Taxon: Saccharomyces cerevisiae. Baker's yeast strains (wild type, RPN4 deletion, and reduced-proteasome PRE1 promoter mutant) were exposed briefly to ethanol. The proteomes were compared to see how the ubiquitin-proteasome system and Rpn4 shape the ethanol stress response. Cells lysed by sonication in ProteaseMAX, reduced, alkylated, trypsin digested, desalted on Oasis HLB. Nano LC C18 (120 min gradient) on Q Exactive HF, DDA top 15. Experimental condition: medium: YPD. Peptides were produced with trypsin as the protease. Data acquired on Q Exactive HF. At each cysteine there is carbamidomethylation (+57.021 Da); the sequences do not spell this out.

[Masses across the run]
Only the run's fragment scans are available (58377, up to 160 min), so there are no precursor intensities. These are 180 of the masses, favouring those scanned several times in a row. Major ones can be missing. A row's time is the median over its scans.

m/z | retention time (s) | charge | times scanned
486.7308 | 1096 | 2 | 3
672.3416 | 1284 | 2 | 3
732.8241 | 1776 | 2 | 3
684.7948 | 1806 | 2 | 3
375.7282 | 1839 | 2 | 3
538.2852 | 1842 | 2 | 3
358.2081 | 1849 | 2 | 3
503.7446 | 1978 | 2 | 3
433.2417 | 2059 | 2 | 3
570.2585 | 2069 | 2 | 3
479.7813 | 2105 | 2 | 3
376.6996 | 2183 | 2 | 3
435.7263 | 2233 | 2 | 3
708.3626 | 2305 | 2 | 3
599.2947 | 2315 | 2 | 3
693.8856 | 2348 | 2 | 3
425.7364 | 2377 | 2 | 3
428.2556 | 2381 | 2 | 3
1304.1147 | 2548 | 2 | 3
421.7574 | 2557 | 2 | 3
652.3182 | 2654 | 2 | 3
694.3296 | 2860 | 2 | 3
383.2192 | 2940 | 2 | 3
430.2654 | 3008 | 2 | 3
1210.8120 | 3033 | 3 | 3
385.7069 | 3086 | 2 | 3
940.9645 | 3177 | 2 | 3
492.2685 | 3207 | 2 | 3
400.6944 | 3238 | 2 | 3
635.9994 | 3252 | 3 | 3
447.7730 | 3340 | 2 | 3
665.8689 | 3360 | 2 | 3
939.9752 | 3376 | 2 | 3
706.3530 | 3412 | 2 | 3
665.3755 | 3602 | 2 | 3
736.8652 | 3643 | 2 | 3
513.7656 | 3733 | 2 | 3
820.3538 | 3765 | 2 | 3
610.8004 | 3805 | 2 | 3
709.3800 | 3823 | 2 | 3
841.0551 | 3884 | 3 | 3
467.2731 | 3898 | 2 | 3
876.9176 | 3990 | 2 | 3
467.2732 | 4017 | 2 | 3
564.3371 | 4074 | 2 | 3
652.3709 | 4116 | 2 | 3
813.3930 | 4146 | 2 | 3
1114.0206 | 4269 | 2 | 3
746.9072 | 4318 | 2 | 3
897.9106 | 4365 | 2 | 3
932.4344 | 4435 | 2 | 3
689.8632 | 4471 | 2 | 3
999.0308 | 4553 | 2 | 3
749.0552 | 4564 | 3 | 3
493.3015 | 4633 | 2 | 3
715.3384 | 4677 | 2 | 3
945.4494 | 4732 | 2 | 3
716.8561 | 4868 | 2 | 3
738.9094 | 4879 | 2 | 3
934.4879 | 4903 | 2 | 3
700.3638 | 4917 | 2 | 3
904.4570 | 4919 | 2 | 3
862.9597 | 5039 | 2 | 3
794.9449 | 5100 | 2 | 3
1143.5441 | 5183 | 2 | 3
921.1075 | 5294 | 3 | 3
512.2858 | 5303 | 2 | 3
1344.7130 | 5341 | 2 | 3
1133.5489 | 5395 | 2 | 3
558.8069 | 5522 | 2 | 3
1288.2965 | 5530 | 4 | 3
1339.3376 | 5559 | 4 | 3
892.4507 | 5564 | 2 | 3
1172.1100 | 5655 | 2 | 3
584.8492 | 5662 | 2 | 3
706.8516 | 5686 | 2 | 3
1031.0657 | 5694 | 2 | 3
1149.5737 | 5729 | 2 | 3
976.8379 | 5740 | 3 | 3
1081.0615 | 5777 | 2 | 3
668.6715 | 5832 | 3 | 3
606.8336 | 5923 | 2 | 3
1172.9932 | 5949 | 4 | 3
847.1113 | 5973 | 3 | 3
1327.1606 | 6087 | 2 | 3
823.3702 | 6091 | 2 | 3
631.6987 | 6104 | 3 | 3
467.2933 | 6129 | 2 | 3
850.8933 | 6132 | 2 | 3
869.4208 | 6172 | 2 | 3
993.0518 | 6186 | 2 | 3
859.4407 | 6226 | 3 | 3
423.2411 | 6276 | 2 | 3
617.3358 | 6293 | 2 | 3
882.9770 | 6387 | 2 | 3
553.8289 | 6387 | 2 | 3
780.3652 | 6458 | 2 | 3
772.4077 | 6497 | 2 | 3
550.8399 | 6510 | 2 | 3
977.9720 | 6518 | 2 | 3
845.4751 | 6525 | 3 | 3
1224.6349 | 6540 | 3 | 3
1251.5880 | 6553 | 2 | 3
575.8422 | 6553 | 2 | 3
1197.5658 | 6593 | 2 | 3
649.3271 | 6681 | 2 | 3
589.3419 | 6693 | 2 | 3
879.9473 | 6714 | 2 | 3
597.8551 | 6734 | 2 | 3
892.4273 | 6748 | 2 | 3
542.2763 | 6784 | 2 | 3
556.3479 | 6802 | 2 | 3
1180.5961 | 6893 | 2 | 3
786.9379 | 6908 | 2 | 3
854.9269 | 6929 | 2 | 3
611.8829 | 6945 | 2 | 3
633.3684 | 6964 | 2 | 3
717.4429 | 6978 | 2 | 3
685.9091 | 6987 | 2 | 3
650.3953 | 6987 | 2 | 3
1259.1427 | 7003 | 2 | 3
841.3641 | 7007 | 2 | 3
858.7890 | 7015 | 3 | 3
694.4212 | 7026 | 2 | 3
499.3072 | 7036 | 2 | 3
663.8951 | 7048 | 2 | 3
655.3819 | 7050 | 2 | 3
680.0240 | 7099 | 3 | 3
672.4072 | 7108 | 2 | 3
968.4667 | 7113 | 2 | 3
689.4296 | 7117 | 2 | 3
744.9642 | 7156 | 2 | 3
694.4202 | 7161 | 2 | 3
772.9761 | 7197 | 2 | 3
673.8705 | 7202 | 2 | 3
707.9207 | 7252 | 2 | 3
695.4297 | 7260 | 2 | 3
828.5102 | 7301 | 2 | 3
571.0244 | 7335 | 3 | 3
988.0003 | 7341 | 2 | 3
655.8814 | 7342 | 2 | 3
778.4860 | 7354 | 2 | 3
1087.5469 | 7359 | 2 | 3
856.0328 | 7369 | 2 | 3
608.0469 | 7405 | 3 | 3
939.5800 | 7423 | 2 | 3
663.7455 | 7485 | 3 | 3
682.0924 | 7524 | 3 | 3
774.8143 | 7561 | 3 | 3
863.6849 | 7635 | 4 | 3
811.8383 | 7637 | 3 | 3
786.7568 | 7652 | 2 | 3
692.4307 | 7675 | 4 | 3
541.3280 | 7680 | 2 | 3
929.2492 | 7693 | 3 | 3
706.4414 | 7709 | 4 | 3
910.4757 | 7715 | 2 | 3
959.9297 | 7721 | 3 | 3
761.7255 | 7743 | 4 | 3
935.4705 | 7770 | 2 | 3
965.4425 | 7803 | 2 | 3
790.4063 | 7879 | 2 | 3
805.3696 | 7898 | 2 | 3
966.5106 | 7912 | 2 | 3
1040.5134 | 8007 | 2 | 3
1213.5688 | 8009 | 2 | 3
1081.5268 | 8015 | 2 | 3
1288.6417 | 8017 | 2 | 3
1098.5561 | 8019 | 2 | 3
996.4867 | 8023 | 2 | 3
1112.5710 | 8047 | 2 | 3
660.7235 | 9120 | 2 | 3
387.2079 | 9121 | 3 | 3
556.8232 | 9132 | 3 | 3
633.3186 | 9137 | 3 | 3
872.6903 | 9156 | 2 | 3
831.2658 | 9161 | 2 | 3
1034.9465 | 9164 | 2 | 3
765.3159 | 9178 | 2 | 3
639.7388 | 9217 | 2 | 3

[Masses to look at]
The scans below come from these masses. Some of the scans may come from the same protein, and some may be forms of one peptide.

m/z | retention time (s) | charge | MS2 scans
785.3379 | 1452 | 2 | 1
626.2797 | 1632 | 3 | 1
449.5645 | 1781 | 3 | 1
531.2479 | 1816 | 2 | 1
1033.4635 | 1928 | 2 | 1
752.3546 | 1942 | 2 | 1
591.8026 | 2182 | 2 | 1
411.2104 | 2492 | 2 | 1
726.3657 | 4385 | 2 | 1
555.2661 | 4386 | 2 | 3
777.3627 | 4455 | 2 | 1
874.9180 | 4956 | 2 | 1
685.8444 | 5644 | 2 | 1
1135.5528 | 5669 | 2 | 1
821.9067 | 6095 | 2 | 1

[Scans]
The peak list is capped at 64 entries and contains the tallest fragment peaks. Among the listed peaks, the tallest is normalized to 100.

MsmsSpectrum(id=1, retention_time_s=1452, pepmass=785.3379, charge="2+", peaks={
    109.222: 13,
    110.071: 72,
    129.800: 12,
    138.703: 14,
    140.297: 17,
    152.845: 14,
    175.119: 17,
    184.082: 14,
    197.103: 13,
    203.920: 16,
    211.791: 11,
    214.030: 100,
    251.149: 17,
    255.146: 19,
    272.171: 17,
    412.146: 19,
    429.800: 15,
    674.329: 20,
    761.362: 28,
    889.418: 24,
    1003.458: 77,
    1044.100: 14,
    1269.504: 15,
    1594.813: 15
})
Top hit: QDADHNQSIECPR
Probability correct: 0.99
Protein: Phosphopantothenoylcysteine decarboxylase subunit SIS2 (SIS2, P36024)
Fragment annotation:
1003.458 y8
110.071 imm. H
761.362 y6
889.418 y7
674.329 y5
412.146 b4-H2O
255.146 y2-NH3
272.171 y2
175.119 y1

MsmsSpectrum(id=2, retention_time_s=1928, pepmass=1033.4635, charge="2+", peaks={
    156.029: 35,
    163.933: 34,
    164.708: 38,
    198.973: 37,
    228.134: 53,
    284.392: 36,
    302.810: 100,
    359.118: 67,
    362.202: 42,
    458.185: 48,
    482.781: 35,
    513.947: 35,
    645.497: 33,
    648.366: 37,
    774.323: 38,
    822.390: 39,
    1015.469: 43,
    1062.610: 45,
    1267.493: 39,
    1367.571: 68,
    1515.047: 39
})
Top hit: VQDDLKVDEENSSEDSQK as its M+1 isotope
Probability correct: 0.60
Also possible: anything else - 0.40
Protein: Mitochondrial import inner membrane translocase subunit TIM54 (TIM54, P47045), if the peptide is right
Fragment annotation:
228.134 b2
458.185 b4
362.202 y3
1267.493 y11

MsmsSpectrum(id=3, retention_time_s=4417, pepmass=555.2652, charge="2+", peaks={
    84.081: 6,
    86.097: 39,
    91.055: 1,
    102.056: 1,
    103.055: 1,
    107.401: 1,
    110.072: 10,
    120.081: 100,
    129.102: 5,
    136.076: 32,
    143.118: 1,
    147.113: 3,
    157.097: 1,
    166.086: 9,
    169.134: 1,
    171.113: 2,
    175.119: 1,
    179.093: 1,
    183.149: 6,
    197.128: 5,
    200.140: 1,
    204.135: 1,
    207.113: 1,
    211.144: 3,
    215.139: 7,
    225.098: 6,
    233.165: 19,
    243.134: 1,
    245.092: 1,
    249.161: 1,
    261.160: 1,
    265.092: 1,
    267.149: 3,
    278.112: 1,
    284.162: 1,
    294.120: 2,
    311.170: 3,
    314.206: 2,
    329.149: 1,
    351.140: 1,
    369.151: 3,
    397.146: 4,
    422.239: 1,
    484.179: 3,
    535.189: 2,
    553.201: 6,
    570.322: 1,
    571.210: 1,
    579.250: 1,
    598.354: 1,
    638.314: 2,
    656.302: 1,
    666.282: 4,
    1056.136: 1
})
Top hit: no reliable match

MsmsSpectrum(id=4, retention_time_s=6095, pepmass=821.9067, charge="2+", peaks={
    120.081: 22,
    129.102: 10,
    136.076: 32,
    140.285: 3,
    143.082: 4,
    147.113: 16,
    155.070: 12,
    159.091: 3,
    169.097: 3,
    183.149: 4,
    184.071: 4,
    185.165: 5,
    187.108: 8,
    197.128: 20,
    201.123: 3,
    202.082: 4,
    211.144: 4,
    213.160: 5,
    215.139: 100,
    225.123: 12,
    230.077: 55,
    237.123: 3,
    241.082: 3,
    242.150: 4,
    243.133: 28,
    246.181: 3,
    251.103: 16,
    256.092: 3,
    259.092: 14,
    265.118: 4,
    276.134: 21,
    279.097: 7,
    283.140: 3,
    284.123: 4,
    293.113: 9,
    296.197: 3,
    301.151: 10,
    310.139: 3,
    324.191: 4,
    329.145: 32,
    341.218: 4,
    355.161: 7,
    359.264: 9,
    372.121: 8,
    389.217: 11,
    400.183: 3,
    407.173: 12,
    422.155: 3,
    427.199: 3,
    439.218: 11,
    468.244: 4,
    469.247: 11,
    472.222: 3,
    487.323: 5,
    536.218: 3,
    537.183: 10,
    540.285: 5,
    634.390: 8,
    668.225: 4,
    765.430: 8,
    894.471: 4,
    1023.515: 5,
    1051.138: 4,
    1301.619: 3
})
Top hit: EIVDYEEMFQLVK
Probability correct: 0.99
Protein: Thiosulfate sulfurtransferase TUM1 (TUM1, Q08686)
Fragment annotation:
215.139 a2
136.076 imm. Y
243.133 b2
120.081 imm. F
276.134 internal FQ
251.103 internal DY-CO
147.113 y1
259.092 internal EE
407.173 internal MFQ
225.123 b2-H2O
439.218 b4-H2O
389.217 internal FQL
129.102 y1-H2O
537.183 internal DYEE
293.113 internal YE
359.264 y3
765.430 y6
634.390 y5
279.097 internal DY
487.323 y4
213.160 internal IV
185.165 internal IV-CO
1023.515 y8
324.191 b3-H2O
341.218 internal QLV
894.471 y7
265.118 internal YE-CO
242.150 internal QL
246.181 y2
422.155 internal YEE
241.082 internal EE-H2O
536.218 internal EMFQ

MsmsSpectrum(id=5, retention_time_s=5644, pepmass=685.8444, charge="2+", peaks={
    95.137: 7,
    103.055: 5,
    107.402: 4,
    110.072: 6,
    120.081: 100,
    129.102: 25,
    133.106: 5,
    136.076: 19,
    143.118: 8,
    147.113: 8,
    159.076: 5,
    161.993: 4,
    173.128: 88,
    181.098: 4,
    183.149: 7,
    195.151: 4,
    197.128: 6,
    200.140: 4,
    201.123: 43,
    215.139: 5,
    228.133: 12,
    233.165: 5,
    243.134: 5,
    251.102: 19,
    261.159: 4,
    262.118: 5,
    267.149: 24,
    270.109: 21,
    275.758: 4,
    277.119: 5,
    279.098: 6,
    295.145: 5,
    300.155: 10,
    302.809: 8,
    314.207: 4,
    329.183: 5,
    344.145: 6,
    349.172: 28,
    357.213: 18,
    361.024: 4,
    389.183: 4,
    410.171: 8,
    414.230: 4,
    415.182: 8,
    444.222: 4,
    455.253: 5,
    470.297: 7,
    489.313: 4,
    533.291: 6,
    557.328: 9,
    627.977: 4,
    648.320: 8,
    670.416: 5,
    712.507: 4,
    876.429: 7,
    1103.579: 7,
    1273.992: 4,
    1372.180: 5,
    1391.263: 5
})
Top hit: SIFFDIDAISDK
Probability correct: 0.99
Protein: Thiosulfate sulfurtransferase TUM1 (TUM1, Q08686)
Fragment annotation:
120.081 imm. F
173.128 a2
201.123 b2
349.172 y3
129.102 y1-H2O
267.149 internal FF-CO
300.155 internal IDA
147.113 y1
648.320 y6
410.171 internal FFD
415.182 internal DIDA
876.429 y8
533.291 y5
344.145 internal DID
233.165 internal IF-CO
295.145 internal FF
261.159 internal IF

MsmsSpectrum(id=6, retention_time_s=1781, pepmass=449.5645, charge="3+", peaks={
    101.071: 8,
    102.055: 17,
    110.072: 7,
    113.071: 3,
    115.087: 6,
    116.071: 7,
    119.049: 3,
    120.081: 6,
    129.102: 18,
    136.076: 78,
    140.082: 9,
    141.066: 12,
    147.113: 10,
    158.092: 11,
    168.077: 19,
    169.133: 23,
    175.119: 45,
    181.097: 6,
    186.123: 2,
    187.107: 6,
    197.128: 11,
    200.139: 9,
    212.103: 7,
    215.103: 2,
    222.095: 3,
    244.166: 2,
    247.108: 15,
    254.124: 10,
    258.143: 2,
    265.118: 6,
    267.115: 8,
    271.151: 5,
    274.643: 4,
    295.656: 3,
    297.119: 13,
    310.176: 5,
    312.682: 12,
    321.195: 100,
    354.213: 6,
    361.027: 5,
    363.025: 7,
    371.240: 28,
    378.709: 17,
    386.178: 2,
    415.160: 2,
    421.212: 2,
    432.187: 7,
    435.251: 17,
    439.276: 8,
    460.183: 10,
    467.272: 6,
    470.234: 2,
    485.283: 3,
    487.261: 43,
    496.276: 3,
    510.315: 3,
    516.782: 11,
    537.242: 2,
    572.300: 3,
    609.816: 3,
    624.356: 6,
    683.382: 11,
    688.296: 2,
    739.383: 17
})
Top hit: QGEYIDNRPVR
Probability correct: 0.99
Protein: Nuclear localization sequence-binding protein (NSR1, P27476)
Fragment annotation:
321.195 y5^2
136.076 imm. Y
175.119 y1
371.240 y3
169.133 internal PV-CO
168.077 b2-H2O
435.251 y7^2
102.055 imm. E
378.709 y6^2
739.383 y6-NH3
297.119 b3-H2O
312.682 y5-NH3^2
197.128 internal PV
516.782 y8^2
158.092 a2
460.183 b4-H2O
101.071 a1
624.356 y5-NH3
354.213 y3-NH3
467.272 internal NRPV
271.151 internal NR
572.300 y9-H2O^2
510.315 y4-NH3
609.816 y10^2
688.296 b6-H2O
386.178 internal DNR
186.123 y3^2

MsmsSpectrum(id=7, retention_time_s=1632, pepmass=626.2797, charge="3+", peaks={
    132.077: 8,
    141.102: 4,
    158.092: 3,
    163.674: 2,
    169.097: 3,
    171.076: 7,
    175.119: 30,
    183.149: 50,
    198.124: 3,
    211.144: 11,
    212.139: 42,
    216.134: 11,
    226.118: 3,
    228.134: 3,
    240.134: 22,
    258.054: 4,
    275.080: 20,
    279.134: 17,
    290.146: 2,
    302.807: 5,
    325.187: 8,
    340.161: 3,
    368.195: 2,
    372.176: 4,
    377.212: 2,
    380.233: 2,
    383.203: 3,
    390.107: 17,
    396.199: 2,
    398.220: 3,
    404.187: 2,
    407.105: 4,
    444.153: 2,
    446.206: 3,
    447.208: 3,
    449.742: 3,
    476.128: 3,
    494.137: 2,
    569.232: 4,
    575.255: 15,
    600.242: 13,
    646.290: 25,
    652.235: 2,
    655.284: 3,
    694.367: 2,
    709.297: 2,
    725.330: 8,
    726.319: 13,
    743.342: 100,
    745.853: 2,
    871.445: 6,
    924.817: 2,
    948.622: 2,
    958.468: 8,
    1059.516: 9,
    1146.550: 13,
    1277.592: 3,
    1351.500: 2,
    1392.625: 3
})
Top hit: PINCDMSTSKPAGNNDR
Probability correct: 0.99
Protein: Nuclear localization sequence-binding protein (NSR1, P27476)
Fragment annotation:
743.342 y7
183.149 a2
175.119 y1
646.290 y6
275.080 internal NC
390.107 internal NCD
575.255 y5
1146.550 y11
600.242 b5
726.319 y7-NH3
211.144 b2
216.134 internal SK
1059.516 y10
958.468 y9
325.187 b3
725.330 y7-H2O
871.445 y8
372.176 y7^2
141.102 internal PA-CO
569.232 internal PAGNND
407.105 internal CDM
1392.625 y13
340.161 internal PAGN
1277.592 y12
228.134 internal IN
198.124 internal SK-H2O
226.118 internal PAG
169.097 internal PA
158.092 y1-NH3
290.146 y2
404.187 y3
494.137 internal CDMS

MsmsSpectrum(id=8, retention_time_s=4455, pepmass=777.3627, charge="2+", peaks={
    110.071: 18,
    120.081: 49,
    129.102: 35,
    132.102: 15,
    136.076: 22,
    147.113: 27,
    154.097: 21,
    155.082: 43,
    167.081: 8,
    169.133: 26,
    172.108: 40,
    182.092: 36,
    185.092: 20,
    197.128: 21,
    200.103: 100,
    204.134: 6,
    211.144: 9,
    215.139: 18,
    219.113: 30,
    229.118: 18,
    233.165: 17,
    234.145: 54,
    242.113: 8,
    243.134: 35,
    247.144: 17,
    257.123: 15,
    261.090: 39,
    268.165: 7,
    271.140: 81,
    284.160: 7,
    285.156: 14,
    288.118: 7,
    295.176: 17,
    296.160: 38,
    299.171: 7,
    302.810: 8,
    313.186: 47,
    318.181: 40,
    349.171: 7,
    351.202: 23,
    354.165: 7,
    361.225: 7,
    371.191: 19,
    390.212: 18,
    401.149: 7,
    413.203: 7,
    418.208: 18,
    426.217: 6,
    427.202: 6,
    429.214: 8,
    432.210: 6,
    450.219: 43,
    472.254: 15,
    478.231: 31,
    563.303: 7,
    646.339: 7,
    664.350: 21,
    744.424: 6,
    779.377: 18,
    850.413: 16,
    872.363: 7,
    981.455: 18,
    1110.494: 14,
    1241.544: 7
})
Top hit: QALMEMADTLTDSK
Probability correct: 0.99
Protein: CCR4-Not complex 3'-5'-exoribonuclease subunit Ccr4 (CCR4, P31384)
Fragment annotation:
200.103 b2
234.145 y2
313.186 b3
450.219 y4
172.108 a2
296.160 b3-NH3
182.092 b2-H2O
129.102 y1-H2O
147.113 y1
664.350 y6
779.377 y7
981.455 y9
295.176 b3-H2O
850.413 y8
1110.494 y10
349.171 y3
646.339 y6-H2O
563.303 y5
872.363 b8-H2O
1241.544 y11
288.118 internal ADT
427.202 b4-NH3
432.210 y4-H2O
426.217 b4-H2O

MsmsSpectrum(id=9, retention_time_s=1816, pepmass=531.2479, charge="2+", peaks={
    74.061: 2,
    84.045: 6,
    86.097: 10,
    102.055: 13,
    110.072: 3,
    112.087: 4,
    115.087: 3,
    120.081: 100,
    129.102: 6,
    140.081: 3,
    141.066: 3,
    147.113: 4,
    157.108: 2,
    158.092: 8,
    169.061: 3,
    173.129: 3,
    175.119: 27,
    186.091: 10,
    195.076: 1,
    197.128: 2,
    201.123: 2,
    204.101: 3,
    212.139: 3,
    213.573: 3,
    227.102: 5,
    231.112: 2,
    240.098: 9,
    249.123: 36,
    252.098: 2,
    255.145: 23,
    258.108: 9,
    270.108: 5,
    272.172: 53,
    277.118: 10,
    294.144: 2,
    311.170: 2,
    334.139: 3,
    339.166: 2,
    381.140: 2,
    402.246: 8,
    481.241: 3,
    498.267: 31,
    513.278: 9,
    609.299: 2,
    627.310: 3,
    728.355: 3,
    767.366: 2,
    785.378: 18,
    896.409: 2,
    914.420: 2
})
Top hit: FEGTEPEPR
Probability correct: 0.99
Protein: Thiosulfate sulfurtransferase TUM1 (TUM1, Q08686)
Fragment annotation:
120.081 imm. F
272.172 y2
249.123 a2
498.267 y4
175.119 y1
255.145 y2-NH3
785.378 y7
102.055 imm. E
277.118 b2
158.092 y1-NH3
84.045 imm. E-H2O
227.102 internal EP
112.087 imm. R-NH3
334.139 b3
627.310 y5
728.355 y6
481.241 y4-NH3
609.299 y5-H2O
914.420 y8
767.366 y7-H2O
74.061 imm. T
896.409 y8-H2O
157.108 y1-H2O

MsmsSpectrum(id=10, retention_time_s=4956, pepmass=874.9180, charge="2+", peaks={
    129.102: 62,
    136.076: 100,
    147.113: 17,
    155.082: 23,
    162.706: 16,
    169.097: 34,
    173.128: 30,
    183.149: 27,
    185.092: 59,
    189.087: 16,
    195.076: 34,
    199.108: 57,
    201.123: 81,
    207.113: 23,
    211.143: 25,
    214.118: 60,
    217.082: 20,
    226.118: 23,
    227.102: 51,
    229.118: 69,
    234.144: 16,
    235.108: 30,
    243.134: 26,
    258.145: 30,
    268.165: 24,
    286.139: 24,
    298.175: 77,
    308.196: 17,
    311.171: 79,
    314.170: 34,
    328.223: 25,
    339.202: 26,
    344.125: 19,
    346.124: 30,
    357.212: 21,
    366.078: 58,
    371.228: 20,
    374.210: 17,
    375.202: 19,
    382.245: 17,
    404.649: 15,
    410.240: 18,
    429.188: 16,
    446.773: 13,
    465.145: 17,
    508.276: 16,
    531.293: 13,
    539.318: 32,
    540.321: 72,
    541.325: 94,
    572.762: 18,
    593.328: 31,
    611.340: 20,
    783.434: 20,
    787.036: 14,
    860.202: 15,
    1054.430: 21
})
Top hit: none found

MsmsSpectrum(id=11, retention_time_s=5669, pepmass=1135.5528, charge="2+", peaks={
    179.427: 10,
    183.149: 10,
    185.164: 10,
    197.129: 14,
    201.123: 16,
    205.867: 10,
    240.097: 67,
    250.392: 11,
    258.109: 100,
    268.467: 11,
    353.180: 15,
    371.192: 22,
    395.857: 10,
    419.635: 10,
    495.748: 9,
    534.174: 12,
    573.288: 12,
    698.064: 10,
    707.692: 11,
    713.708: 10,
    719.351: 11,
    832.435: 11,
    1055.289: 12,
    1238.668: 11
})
Top hit: EQILSYDSDLLCLQEVESK as its M+1 isotope
Probability correct: 0.60
Also possible: anything else - 0.40
Protein: CCR4-Not complex 3'-5'-exoribonuclease subunit Ccr4 (CCR4, P31384), if the peptide is right
Fragment annotation:
258.109 b2
240.097 b2-H2O
371.192 b3
201.123 internal LS
353.180 b3-H2O
573.288 y5-H2O
719.351 y6
832.435 y7

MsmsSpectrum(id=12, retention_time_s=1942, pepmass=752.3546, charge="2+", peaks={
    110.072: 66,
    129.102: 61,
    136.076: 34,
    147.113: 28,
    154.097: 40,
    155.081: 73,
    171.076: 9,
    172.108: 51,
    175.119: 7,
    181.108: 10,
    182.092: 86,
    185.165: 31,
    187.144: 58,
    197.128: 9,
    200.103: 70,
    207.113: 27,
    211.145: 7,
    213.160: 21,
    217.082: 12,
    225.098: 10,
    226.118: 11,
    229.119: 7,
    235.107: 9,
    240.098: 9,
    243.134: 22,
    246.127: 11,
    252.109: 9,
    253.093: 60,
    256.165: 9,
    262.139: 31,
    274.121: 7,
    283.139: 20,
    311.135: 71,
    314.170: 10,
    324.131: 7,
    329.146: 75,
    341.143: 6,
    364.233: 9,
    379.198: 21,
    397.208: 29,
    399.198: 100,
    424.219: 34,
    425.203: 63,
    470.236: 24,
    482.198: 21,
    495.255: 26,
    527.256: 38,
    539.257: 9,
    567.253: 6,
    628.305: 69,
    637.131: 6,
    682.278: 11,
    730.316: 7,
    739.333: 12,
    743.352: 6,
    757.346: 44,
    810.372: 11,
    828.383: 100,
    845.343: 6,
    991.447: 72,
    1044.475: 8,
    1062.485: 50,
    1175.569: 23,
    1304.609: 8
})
Top hit: QAELAYAETGAHDK
Probability correct: 0.99
Protein: Guanylate kinase (GUK1, P15454)
Fragment annotation:
399.198 y3
828.383 y8
182.092 b2-H2O
329.146 b3
991.447 y9
311.135 b3-H2O
200.103 b2
628.305 y6
110.072 imm. H
425.203 b4-NH3
129.102 y1-H2O
253.093 internal HD
172.108 a2
1062.485 y10
757.346 y7
527.256 y5
424.219 b4-H2O
136.076 imm. Y
262.139 y2
147.113 y1
207.113 internal AY-CO
495.255 b5-H2O
470.236 y4
1175.569 y11
243.134 internal EL
739.333 y7-H2O
810.372 y8-H2O
314.170 internal AEL
225.098 internal HD-CO
235.107 internal AY
1304.609 y12
1044.475 y10-H2O
324.131 internal AHD
743.352 prec-H2O^2

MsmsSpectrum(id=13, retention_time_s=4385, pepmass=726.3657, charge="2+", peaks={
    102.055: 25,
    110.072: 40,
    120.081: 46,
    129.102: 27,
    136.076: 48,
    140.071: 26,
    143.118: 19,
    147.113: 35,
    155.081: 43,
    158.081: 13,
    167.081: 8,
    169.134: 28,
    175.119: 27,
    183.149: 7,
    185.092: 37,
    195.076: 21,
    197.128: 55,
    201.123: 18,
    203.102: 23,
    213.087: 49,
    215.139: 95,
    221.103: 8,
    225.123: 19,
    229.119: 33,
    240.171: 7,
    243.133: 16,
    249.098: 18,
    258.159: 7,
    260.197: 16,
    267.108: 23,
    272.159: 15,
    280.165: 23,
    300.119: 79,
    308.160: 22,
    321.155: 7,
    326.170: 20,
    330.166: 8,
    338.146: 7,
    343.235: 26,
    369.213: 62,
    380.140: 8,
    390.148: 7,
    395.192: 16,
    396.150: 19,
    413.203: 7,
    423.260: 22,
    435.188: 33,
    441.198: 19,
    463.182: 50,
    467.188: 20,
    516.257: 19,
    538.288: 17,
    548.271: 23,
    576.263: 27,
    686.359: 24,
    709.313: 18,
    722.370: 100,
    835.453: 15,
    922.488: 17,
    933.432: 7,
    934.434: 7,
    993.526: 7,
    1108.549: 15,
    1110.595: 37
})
Top hit: ETLDASLPSDYLK
Probability correct: 0.98
Protein: Choline kinase (CKI1, P20485)
Fragment annotation:
722.370 y6
300.119 internal PSD
369.213 internal ASLP
463.182 internal PSDY
213.087 b2-H2O
136.076 imm. Y
147.113 y1
576.263 internal PSDYL
129.102 y1-H2O
102.055 a1
203.102 a2
423.260 y3
326.170 b3-H2O
441.198 b4-H2O
538.288 y4
922.488 y8
260.197 y2
1108.549 y10
835.453 y7
272.159 internal ASL
330.166 internal TLD
993.526 y9
413.203 internal LPSD

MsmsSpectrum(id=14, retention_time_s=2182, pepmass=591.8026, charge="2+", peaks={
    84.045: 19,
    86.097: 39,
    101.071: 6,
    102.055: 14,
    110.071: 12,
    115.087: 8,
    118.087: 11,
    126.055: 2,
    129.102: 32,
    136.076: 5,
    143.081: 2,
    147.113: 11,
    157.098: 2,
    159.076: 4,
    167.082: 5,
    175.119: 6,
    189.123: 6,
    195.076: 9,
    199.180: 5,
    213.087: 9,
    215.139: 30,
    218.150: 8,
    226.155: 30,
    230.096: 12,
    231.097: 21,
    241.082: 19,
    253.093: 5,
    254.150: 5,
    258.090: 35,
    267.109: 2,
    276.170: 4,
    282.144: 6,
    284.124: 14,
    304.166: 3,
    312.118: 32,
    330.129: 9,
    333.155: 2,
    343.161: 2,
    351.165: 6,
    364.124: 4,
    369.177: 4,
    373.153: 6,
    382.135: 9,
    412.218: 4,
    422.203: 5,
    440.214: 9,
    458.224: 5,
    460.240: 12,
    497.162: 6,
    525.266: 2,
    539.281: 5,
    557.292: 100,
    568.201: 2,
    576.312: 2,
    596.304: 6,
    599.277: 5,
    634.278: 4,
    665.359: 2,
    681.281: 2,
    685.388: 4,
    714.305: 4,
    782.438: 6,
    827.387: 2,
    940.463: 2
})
Top hit: EILLDHEDAK
Probability correct: 0.99
Protein: Phosphopantothenoylcysteine decarboxylase subunit SIS2 (SIS2, P36024)
Fragment annotation:
86.097 imm. L/I
129.102 y1-H2O
215.139 a2
84.045 imm. E-H2O
102.055 a1
110.071 imm. H
147.113 y1
218.150 y2
599.277 y5
714.305 y6
827.387 y7

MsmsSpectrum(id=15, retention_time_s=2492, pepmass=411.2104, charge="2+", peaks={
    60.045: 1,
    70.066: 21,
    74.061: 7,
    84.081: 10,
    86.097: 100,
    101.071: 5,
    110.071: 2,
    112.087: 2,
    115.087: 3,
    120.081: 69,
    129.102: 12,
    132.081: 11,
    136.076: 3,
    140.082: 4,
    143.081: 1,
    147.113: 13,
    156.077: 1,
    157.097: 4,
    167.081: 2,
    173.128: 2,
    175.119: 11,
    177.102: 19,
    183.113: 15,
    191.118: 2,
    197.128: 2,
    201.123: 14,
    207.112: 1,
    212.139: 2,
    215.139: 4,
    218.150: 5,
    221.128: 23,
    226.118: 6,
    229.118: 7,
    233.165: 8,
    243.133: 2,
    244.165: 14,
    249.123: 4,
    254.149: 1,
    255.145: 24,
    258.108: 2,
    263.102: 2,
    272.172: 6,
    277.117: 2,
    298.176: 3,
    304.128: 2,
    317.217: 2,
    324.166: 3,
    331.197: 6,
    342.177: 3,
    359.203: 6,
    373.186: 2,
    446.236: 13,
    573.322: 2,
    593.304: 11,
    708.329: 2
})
Top hit: LDFSSPR
Probability correct: 0.99
Protein: Nuclear localization sequence-binding protein (NSR1, P27476)
Fragment annotation:
86.097 imm. L/I
120.081 imm. F
255.145 y2-NH3
70.066 imm. P
201.123 a2
446.236 y4
593.304 y5
175.119 y1
229.118 b2
359.203 y3
272.172 y2
342.177 y3-NH3
112.087 imm. R-NH3
263.102 internal DF
708.329 y6
60.045 imm. S

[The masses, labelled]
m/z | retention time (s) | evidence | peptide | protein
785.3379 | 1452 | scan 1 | QDADHNQSIECPR | SIS2
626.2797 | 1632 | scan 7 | PINCDMSTSKPAGNNDR | NSR1
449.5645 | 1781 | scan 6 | QGEYIDNRPVR | NSR1
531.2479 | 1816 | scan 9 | FEGTEPEPR | TUM1
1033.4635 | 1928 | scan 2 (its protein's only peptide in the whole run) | VQDDLKVDEENSSEDSQK as its M+1 isotope (uncertain) | TIM54, if the peptide is right (rests on one peptide)
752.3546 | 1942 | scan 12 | QAELAYAETGAHDK | GUK1
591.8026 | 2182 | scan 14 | EILLDHEDAK | SIS2
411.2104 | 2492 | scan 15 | LDFSSPR | NSR1
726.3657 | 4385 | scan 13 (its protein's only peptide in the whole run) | ETLDASLPSDYLK | CKI1 (rests on one peptide)
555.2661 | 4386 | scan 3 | no label | -
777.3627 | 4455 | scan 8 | QALMEMADTLTDSK | CCR4
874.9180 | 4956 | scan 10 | no label | -
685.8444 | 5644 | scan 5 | SIFFDIDAISDK | TUM1
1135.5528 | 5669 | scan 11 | EQILSYDSDLLCLQEVESK as its M+1 isotope (uncertain) | CCR4, if the peptide is right
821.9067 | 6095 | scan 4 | EIVDYEEMFQLVK | TUM1

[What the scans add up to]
- Scans 1 and 14: 2 peptides of Phosphopantothenoylcysteine decarboxylase subunit SIS2 (SIS2, P36024). These scans cover residues 11-23 and 30-39 of its 562 residues.
- Scans 4, 5 and 9: 3 peptides of Thiosulfate sulfurtransferase TUM1 (TUM1, Q08686). These scans cover residues 53-64, 161-173 and 192-200 of its 304 residues.
- Scans 6, 7 and 15: 3 peptides of Nuclear localization sequence-binding protein (NSR1, P27476). These scans cover residues 238-254 and 329-346 of its 414 residues.